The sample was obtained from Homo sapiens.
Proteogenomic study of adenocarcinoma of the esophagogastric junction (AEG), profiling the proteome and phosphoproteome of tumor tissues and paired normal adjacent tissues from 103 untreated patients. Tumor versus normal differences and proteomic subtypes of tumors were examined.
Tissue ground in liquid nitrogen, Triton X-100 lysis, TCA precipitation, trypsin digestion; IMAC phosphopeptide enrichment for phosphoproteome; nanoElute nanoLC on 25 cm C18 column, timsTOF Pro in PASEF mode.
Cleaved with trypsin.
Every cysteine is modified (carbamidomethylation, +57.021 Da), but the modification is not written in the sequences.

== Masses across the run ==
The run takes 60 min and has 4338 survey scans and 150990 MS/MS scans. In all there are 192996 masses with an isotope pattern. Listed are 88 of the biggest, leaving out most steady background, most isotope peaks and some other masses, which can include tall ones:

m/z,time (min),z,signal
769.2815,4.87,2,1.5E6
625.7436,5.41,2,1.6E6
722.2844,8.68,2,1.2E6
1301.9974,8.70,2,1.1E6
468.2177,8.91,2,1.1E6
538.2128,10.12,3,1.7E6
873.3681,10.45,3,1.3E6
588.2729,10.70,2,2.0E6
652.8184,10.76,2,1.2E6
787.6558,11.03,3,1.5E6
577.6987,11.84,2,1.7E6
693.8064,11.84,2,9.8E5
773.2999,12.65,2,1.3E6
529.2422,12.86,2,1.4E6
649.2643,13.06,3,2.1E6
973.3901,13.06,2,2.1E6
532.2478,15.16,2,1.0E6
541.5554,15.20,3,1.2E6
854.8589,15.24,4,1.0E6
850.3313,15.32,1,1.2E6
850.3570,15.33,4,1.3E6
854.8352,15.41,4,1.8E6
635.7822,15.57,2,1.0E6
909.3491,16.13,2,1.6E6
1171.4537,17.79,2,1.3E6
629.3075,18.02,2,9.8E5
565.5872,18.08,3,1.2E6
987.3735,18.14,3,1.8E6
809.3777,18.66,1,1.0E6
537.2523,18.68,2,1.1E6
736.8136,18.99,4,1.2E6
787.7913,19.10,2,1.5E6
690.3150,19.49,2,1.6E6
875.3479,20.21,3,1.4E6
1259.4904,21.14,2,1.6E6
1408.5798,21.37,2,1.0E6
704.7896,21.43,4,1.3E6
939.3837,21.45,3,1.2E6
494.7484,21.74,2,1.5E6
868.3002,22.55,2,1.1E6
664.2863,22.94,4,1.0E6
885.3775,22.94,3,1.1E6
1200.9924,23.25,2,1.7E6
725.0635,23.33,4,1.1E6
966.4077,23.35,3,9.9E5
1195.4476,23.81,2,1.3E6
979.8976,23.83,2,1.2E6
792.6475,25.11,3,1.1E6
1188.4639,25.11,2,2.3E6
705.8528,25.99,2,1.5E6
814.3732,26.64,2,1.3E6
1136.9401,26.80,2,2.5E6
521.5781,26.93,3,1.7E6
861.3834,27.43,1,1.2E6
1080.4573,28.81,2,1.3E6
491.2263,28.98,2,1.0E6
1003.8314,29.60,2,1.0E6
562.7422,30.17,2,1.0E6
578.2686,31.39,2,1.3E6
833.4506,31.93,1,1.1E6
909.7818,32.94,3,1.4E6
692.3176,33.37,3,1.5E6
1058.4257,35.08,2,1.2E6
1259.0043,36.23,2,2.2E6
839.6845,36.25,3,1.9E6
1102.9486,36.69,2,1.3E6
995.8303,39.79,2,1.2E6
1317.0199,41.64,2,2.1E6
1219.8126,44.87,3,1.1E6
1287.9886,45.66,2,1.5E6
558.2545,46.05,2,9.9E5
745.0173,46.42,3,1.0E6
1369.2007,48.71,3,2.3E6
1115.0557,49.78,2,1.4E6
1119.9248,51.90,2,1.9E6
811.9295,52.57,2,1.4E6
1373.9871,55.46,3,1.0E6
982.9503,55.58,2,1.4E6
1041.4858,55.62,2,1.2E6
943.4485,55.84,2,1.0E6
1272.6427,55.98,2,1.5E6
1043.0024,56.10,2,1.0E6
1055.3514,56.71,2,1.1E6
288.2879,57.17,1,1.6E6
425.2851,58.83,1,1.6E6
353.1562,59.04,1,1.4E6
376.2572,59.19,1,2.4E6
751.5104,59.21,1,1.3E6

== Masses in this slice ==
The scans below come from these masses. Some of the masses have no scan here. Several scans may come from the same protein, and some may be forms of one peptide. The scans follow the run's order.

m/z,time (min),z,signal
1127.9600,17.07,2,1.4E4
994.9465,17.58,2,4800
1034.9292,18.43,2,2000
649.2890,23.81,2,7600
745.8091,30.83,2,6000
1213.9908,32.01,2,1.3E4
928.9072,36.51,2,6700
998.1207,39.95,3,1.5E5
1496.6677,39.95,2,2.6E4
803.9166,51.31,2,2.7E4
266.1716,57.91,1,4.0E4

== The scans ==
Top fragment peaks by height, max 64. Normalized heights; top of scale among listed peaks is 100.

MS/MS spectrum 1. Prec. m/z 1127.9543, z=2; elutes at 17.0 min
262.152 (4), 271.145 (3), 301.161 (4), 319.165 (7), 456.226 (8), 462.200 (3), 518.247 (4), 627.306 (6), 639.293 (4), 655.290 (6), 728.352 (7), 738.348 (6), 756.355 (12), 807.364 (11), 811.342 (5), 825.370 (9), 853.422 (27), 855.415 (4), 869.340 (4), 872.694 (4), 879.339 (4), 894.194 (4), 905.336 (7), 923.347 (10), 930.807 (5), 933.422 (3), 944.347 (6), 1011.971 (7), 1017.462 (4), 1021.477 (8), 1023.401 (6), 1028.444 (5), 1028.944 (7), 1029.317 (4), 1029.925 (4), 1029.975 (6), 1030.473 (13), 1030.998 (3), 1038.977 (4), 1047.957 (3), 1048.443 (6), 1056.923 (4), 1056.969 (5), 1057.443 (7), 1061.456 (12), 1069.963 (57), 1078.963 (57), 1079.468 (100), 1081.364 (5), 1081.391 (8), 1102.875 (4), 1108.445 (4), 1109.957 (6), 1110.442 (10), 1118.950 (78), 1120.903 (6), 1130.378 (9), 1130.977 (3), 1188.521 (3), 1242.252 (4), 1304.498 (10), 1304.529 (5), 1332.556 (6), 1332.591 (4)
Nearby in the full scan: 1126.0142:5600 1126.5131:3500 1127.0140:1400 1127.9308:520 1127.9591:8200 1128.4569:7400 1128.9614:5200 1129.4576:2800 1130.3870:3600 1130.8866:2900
Ion assignments: 262.152 = y(2) | 301.161 = y(3)-H2O | 456.226 = y(4) | 518.247 = b(5) | 728.352 = a(7) | 738.348 = b(7)-H2O | 756.355 = b(7) | 825.370 = b(8)-H3PO4 | 853.422 = y(8) | 869.340 = y(15) 2+ | 905.336 = b(8)-H2O | 923.347 = b(8) | 1078.963 = p-H3PO4 2+ | 1079.468 = p-H3PO4 2+ 13C | 1118.950 = p-H2O 2+ | 1304.529 = b(12)-H3PO4 | 1332.556 = y(12)
Putative peptide: ESLSTHTS[Phospho]PSQS[Phospho]PNSVHGSR
How sure: 0.70
Lower-ranked matches: ESLSTHTS[Phospho]PS[Phospho]QSPNSVHGSR (confidence 0.10)
The doubt is over which residue is modified.
Source protein: Rabenosyn-5 (RBSN, Q9H1K0)

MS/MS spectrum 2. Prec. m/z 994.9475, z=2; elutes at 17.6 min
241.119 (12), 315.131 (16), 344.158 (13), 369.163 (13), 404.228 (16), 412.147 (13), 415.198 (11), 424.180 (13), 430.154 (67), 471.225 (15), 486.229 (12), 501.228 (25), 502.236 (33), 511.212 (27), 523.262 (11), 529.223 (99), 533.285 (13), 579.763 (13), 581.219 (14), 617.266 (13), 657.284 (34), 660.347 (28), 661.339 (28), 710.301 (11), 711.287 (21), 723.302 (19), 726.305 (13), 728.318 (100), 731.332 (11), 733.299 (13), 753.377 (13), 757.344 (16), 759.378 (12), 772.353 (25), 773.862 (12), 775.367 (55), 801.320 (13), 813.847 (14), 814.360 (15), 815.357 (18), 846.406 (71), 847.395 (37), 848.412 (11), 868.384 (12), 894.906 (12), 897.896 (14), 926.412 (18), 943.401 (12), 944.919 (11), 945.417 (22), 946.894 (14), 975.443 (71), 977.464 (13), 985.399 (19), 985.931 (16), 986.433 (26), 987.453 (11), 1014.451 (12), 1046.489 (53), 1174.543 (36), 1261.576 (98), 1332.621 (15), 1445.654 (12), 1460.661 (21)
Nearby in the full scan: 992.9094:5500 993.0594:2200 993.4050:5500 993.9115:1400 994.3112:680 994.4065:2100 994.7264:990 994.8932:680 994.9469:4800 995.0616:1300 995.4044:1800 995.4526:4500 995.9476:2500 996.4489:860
Ion assignments: 315.131 = b(3) | 404.228 = y(3) | 412.147 = b(4)-H2O | 430.154 = b(4) | 486.229 = internal QQQT | 501.228 = a(5) | 511.212 = b(5)-H2O | 529.223 = b(5) | 657.284 = b(6) | 660.347 = y(5) | 710.301 = b(7)-H2O | 711.287 = b(7)-NH3 | 728.318 = b(7) | 757.344 = y(6)-H2O | 775.367 = y(6) | 815.357 = b(8) | 846.406 = y(7) | 943.401 = b(9) | 975.443 = y(8) | 985.931 = p-H2O 2+ | 986.433 = p-NH3 2+ | 1014.451 = b(10) | 1046.489 = y(9) | 1174.543 = y(10) | 1261.576 = y(11) | 1332.621 = y(12) | 1460.661 = y(13)
Putative peptide: DAQDVQASQAEADQQQTR
How sure: 0.99
Source protein: Ribosome-binding protein 1 (RRBP1, Q9P2E9)

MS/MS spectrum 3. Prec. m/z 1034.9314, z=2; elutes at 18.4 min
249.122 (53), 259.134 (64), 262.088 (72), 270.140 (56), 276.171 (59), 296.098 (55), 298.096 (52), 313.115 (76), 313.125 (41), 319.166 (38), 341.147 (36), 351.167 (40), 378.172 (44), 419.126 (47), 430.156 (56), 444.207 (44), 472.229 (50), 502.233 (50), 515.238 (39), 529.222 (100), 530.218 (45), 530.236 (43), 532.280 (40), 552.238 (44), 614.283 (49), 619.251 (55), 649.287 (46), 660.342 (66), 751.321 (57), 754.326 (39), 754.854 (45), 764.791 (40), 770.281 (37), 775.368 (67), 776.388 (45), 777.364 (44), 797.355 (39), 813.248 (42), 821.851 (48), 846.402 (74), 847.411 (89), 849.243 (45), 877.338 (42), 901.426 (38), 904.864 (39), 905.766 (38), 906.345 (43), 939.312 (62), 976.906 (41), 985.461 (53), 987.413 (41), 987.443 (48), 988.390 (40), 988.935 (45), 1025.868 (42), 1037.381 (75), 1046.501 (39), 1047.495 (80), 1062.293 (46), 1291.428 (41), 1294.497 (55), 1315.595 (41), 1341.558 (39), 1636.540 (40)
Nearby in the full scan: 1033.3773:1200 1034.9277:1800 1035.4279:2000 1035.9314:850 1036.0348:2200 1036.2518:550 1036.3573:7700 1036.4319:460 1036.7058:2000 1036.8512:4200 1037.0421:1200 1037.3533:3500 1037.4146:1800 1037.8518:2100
Compared with scan 2, the neutral mass is about 79.97 Da heavier. Shared peaks include that scan's b(4), b(5), y(5), y(6), y(7) and y(9). Moved by the same mass: that scan's y(11) to 1341.558.
Ion assignments: 276.171 = y(2) | 430.156 = b(4) | 515.238 = y(9)-NH3 2+ | 529.222 = b(5) | 532.280 = y(4) | 660.342 = y(5) | 775.368 = y(6) | 797.355 = b(8)-H3PO4 | 846.402 = y(7) | 1046.501 = y(9) | 1294.497 = b(12) | 1341.558 = y(11)
Putative peptide: DAQDVQAS[Phospho]QAEADQQQTR
How sure: 0.99
Source protein: Ribosome-binding protein 1 (RRBP1, Q9P2E9)

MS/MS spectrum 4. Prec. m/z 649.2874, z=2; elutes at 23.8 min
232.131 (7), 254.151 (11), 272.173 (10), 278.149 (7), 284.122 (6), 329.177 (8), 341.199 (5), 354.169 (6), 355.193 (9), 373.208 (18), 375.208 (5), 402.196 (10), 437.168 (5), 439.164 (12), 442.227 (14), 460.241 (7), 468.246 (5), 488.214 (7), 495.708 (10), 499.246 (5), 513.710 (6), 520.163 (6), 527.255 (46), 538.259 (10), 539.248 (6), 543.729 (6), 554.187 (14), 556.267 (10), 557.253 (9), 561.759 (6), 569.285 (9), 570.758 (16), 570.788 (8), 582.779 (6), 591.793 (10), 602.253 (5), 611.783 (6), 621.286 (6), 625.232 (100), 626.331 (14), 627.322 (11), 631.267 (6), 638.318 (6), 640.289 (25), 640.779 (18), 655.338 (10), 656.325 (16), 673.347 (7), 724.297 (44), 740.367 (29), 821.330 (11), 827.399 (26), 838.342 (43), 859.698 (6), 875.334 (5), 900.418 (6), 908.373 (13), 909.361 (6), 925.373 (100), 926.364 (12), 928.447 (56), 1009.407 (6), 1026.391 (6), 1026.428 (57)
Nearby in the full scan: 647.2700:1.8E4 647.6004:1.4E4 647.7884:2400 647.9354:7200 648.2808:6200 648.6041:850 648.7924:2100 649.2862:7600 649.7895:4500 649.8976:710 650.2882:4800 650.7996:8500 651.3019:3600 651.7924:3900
Ion assignments: 254.151 = b(3)-H2O | 272.173 = y(2) | 341.199 = y(3)-H3PO4 | 355.193 = b(4)-H2O | 373.208 = b(4) | 402.196 = internal TSNV | 439.164 = y(3) | 442.227 = b(5)-H2O | 460.241 = b(5) | 513.710 = y(9) 2+ | 527.255 = y(5)-H3PO4 | 554.187 = y(4) | 556.267 = b(6)-H2O | 557.253 = b(6)-NH3 | 611.783 = y(11)-H2O 2+ | 625.232 = y(5) | 626.331 = y(6)-H3PO4 | 640.289 = p-H2O 2+ | 640.779 = p-NH3 2+ | 655.338 = b(7)-H2O | 656.325 = b(7)-NH3 | 673.347 = b(7) | 724.297 = y(6) | 740.367 = y(7)-H3PO4 | 821.330 = y(7)-NH3 | 827.399 = y(8)-H3PO4 | 838.342 = y(7) | 925.373 = y(8) | 928.447 = b(10)-H3PO4 | 1009.407 = b(10)-NH3 | 1026.428 = b(10)
Putative peptide: GTLTSNVADS[Phospho]PR
How sure: 0.99
Source protein: Translocating chain-associated membrane protein 1 (TRAM1, Q15629)

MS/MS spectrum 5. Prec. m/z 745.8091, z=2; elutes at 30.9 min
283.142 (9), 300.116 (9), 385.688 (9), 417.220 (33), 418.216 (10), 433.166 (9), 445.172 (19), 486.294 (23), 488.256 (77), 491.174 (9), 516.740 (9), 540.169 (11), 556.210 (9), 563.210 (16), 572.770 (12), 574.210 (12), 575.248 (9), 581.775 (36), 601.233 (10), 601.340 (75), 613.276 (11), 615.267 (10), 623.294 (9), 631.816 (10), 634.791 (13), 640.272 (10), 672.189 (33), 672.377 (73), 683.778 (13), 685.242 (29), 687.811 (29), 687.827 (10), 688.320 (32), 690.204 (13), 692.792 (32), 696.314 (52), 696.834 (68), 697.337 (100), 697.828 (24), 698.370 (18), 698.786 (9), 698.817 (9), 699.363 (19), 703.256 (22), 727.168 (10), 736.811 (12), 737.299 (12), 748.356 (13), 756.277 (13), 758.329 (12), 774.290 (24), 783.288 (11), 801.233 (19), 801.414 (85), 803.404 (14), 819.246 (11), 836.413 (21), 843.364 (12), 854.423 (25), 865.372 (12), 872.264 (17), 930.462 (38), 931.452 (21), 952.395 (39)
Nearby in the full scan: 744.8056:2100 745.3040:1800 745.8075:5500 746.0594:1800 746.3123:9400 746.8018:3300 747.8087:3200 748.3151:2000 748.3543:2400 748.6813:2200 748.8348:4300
Ion assignments: 300.116 = b(3)-H3PO4 | 417.220 = y(3) | 488.256 = y(4) | 581.775 = y(10)-H3PO4 2+ | 601.340 = y(5) | 672.189 = b(5)-H2O | 672.377 = y(6) | 690.204 = b(5) | 736.811 = p-H2O 2+ | 737.299 = p-NH3 2+ | 801.233 = b(6)-H2O | 801.414 = y(7) | 819.246 = b(6) | 872.264 = b(7)-H2O | 930.462 = y(8)
Putative peptide: ETS[Phospho]YEEALANQR
How sure: 0.60
Lower-ranked matches: ETSY[Phospho]EEALANQR (confidence 0.30); ET[Phospho]SYEEALANQR (confidence 0.10)
The doubt is over which residue is modified.
Source protein: Ribosome-binding protein 1 (RRBP1, Q9P2E9)

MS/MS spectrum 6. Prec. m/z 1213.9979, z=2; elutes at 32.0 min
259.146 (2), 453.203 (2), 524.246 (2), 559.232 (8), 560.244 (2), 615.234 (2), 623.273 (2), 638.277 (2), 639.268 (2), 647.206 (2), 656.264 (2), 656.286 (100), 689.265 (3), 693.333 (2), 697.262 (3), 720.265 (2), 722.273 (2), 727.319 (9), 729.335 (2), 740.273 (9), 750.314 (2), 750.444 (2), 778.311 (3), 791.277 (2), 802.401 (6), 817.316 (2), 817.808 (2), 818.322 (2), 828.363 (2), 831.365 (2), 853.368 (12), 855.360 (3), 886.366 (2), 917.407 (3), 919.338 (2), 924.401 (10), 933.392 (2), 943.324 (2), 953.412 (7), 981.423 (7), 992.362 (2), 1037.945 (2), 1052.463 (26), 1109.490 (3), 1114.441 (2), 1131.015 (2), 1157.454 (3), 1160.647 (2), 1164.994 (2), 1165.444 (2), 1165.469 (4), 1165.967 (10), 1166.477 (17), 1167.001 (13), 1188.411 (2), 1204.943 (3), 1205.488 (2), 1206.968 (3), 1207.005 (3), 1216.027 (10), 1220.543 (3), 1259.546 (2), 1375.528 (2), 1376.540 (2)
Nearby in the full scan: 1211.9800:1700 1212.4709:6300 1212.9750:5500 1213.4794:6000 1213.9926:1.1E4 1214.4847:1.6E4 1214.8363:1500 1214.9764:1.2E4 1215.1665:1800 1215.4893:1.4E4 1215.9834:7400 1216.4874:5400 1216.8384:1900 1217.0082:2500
Ion assignments: 453.203 = b(4) | 559.232 = y(5) | 638.277 = y(6)-H2O | 639.268 = y(6)-NH3 | 656.286 = y(6) | 722.273 = b(7)-H2O | 727.319 = y(7) | 740.273 = b(7) | 853.368 = b(8) | 886.366 = b(18) 2+ | 924.401 = b(9) | 953.412 = y(9) | 981.423 = b(10) | 1052.463 = b(11) | 1164.994 = p-H3PO4 2+ | 1205.488 = p-NH3 2+ | 1220.543 = b(13) | 1375.528 = y(13) | 1376.540 = y(13) 13C
Putative peptide: SHVEDGDIAGAPASS[Phospho]PEAPPAEQD
How sure: 0.70
Lower-ranked matches: SHVEDGDIAGAPAS[Phospho]SPEAPPAEQD (confidence 0.20)
The doubt is over which residue is modified.
Source protein: Ribosome-binding protein 1 (RRBP1, Q9P2E9)

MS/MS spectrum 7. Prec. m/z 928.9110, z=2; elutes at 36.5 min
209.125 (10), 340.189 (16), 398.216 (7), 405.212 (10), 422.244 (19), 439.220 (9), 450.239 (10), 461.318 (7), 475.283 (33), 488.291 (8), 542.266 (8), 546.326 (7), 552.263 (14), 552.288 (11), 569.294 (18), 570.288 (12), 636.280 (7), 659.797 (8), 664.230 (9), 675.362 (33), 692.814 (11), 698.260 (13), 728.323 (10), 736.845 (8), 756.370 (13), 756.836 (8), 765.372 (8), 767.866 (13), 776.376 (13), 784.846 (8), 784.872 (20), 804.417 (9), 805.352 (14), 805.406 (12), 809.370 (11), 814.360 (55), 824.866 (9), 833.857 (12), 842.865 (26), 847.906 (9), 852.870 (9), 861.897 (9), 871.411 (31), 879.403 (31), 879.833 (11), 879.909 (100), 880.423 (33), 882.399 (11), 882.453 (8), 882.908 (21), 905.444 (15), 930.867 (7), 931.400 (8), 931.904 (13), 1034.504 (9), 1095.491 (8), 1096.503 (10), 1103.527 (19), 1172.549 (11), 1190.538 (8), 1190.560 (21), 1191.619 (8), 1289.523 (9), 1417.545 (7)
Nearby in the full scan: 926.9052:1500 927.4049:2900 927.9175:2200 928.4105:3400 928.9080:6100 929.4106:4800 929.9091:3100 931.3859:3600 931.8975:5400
Ion assignments: 340.189 = internal PLE | 422.244 = b(5)-H2O | 475.283 = y(4) | 546.326 = y(5) | 552.263 = y(10)-H3PO4 2+ | 569.294 = b(6) | 675.362 = y(6) | 756.836 = y(13)-H2O 2+ | 765.372 = y(14)-H3PO4 2+ | 804.417 = y(7) | 805.352 = y(14)-H2O 2+ | 814.360 = y(14) 2+ | 833.857 = y(15)-H2O 2+ | 842.865 = y(15) 2+ | 879.909 = p-H3PO4 2+ | 905.444 = y(8) | 1034.504 = y(9) | 1103.527 = y(10)-H3PO4 | 1190.560 = y(11)-H3PO4 | 1417.545 = y(12)
Putative peptide: TAGPLESS[Phospho]ETEEASQLK
How sure: 0.80
Lower-ranked matches: TAGPLES[Phospho]SETEEASQLK (confidence 0.20)
The doubt is over which residue is modified.
Source protein: Ribosome-binding protein 1 (RRBP1, Q9P2E9)

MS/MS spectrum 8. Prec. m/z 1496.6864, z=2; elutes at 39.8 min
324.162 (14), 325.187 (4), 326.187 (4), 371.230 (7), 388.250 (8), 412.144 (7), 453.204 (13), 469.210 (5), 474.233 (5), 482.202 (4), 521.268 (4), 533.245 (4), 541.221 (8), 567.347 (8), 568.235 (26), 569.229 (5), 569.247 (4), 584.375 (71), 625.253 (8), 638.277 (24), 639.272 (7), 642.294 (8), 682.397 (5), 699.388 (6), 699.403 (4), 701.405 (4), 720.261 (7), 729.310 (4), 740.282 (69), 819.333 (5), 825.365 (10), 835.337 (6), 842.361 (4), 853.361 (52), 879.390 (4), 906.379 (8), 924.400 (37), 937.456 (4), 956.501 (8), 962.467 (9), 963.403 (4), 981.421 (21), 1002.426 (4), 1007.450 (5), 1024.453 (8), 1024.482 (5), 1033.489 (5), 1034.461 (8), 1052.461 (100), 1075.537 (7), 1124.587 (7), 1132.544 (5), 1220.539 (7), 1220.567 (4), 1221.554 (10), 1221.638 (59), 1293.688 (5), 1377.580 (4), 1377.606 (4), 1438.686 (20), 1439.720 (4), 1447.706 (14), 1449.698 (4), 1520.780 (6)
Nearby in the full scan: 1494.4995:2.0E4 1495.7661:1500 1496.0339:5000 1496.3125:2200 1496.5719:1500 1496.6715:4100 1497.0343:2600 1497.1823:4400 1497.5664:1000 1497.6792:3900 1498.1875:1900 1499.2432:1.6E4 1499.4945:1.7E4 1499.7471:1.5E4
Ion assignments: 324.162 = b(3) | 325.187 = internal PVQ | 371.230 = y(3)-NH3 | 388.250 = y(3) | 453.204 = b(4) | 541.221 = internal PAEQD | 567.347 = y(5)-NH3 | 568.235 = b(5) | 584.375 = y(5) | 625.253 = b(6) | 638.277 = internal PPAEQD | 699.403 = y(6) | 740.282 = b(7) | 825.365 = a(8) | 835.337 = b(8)-H2O | 853.361 = b(8) | 906.379 = b(9)-H2O | 924.400 = b(9) | 956.501 = y(8) | 963.403 = b(10)-H2O | 981.421 = b(10) | 1034.461 = b(11)-H2O | 1052.461 = b(11) | 1124.587 = y(10) | 1220.567 = b(13) | 1221.638 = y(11) | 1447.706 = p-H3PO4 2+
Putative peptide: SHVEDGDIAGAPASS[Phospho]PEAPPAEQDPVQLK
How sure: 0.55
Lower-ranked matches: SHVEDGDIAGAPAS[Phospho]SPEAPPAEQDPVQLK (confidence 0.40)
The doubt is over which residue is modified.
Source protein: Ribosome-binding protein 1 (RRBP1, Q9P2E9)

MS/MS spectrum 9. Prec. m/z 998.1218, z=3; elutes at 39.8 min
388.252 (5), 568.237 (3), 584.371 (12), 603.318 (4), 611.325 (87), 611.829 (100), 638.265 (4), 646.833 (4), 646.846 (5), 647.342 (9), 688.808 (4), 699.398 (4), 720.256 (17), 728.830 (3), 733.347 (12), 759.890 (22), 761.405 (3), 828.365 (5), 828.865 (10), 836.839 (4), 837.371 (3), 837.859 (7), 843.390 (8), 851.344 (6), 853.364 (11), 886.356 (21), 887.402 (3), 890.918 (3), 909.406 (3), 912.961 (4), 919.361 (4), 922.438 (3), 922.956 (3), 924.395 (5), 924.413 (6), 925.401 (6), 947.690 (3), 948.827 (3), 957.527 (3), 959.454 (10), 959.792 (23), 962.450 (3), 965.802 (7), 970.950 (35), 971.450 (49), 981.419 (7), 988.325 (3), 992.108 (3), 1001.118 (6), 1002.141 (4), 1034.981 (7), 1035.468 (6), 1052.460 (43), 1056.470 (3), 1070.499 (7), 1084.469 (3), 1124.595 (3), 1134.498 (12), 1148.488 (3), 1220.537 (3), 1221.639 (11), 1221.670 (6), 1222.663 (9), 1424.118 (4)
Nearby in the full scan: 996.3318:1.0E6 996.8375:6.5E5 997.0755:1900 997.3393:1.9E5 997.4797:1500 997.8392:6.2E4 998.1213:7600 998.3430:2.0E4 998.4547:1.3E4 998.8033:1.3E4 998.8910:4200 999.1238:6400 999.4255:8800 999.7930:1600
Ion assignments: 388.252 = y(3) | 568.237 = b(5) | 584.371 = y(5) | 611.325 = y(11) 2+ | 611.829 = y(11) 2+ 13C | 646.846 = y(12) 2+ | 688.808 = b(15)-H3PO4 2+ | 699.398 = y(6) | 759.890 = y(14) 2+ | 837.371 = b(18)-H3PO4 2+ | 843.390 = y(15) 2+ | 853.364 = b(8) | 886.356 = b(18) 2+ | 922.438 = y(17) 2+ | 924.413 = b(9) | 962.450 = y(18)-NH3 2+ | 970.950 = y(18) 2+ | 971.450 = y(18) 2+ 13C | 981.419 = b(10) | 992.108 = p-H2O 3+ | 1034.981 = y(20) 2+ | 1052.460 = b(11) | 1070.499 = y(21) 2+ | 1124.595 = y(10) | 1220.537 = b(13) | 1221.639 = y(11)
Putative peptide: SHVEDGDIAGAPASS[Phospho]PEAPPAEQDPVQLK
How sure: 0.90
Lower-ranked matches: SHVEDGDIAGAPAS[Phospho]SPEAPPAEQDPVQLK (confidence 0.05)
The doubt is over which residue is modified.
Source protein: Ribosome-binding protein 1 (RRBP1, Q9P2E9)

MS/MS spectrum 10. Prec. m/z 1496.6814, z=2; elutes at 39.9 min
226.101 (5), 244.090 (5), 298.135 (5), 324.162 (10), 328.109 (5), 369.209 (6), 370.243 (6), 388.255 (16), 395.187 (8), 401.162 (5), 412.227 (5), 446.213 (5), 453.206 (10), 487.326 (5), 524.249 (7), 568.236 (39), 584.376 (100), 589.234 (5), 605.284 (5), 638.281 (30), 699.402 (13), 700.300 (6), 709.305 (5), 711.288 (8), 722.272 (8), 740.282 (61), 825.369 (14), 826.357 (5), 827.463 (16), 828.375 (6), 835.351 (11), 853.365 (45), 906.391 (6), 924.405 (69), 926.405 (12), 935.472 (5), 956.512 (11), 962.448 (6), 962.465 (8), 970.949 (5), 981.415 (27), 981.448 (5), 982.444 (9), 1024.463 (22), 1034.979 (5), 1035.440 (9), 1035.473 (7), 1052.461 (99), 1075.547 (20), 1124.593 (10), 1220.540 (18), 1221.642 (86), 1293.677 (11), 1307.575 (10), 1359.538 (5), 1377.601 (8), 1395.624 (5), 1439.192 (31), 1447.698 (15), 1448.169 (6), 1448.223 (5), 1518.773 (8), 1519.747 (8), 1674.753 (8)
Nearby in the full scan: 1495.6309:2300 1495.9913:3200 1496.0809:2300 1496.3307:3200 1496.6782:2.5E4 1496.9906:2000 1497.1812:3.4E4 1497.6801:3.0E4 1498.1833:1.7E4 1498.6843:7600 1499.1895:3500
The same neutral mass as scan 9, in a different charge state and at about the same time. Shared peaks include that scan's b(13), y(3), y(5), y(6), y(10), y(11), y(18) 2+ and y(20) 2+.
Ion assignments: 244.090 = internal QD | 324.162 = b(3) | 370.243 = y(3)-H2O | 388.255 = y(3) | 401.162 = internal VEDG | 453.206 = b(4) | 487.326 = y(4) | 568.236 = b(5) | 584.376 = y(5) | 699.402 = y(6) | 722.272 = b(7)-H2O | 740.282 = b(7) | 825.369 = a(8) | 827.463 = y(7) | 835.351 = b(8)-H2O | 853.365 = b(8) | 906.391 = b(9)-H2O | 924.405 = b(9) | 956.512 = y(8) | 962.448 = y(18)-NH3 2+ | 970.949 = y(18) 2+ | 981.415 = b(10) | 1024.463 = a(11) | 1034.979 = y(20) 2+ | 1035.473 = y(20) 2+ 13C | 1052.461 = b(11) | 1124.593 = y(10) | 1220.540 = b(13) | 1221.642 = y(11) | 1307.575 = b(14) | 1447.698 = p-H3PO4 2+ | 1518.773 = y(14)
Putative peptide: SHVEDGDIAGAPASS[Phospho]PEAPPAEQDPVQLK
How sure: 0.95
Lower-ranked matches: SHVEDGDIAGAPAS[Phospho]SPEAPPAEQDPVQLK (confidence 0.05)
The doubt is over which residue is modified.
Source protein: Ribosome-binding protein 1 (RRBP1, Q9P2E9)

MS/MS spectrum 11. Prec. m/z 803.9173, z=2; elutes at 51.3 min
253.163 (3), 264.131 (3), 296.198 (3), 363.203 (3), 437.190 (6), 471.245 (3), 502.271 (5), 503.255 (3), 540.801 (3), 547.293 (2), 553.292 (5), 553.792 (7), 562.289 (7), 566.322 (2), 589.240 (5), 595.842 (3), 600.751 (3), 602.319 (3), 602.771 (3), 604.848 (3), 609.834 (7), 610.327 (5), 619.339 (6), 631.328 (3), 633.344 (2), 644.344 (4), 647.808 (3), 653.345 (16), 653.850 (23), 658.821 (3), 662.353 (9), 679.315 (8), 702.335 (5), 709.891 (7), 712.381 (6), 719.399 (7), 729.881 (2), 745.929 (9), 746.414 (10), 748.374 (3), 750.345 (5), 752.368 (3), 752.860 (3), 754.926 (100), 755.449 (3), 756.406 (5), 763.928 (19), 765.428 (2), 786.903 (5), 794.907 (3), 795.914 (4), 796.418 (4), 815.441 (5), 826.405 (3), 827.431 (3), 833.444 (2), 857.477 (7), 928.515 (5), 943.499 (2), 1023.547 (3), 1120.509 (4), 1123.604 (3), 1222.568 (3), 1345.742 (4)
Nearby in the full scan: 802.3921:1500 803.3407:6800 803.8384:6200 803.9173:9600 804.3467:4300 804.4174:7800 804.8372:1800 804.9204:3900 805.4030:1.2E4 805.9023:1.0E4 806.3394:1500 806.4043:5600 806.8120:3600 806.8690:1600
Ion assignments: 253.163 = b(2)-NH3 | 437.190 = b(3) | 502.271 = y(5) | 553.292 = b(9) 2+ | 679.315 = b(5) | 750.345 = b(6) | 754.926 = p-H3PO4 2+ | 794.907 = p-H2O 2+ | 857.477 = y(8) | 928.515 = y(9)
Putative peptide: IRS[Phospho]IEALLEAGQAR
How sure: 0.90
Source protein: Ribosome-binding protein 1 (RRBP1, Q9P2E9)

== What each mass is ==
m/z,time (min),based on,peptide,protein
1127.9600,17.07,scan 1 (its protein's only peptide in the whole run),ESLSTHTS[Phospho]PSQS[Phospho]PNSVHGSR (site uncertain),RBSN (rests on one peptide)
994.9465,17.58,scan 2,DAQDVQASQAEADQQQTR,RRBP1
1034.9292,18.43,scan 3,DAQDVQAS[Phospho]QAEADQQQTR,RRBP1
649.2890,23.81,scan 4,GTLTSNVADS[Phospho]PR,TRAM1
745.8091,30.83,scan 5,ETS[Phospho]YEEALANQR (site uncertain),RRBP1
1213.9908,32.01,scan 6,SHVEDGDIAGAPASS[Phospho]PEAPPAEQD (site uncertain),RRBP1
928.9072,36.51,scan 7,TAGPLESS[Phospho]ETEEASQLK (site uncertain),RRBP1
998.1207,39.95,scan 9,SHVEDGDIAGAPASS[Phospho]PEAPPAEQDPVQLK (site uncertain),RRBP1
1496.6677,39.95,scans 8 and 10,SHVEDGDIAGAPASS[Phospho]PEAPPAEQDPVQLK (site uncertain),RRBP1
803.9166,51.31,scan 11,IRS[Phospho]IEALLEAGQAR,RRBP1
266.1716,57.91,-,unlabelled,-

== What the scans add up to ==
- Scans 2, 3, 5, 6, 7, 8, 9, 10 and 11: 6 peptides of Ribosome-binding protein 1 (RRBP1, Q9P2E9). These scans cover residues 35-46, 957-988, 1263-1291 and 1334-1350 of its 1410 residues.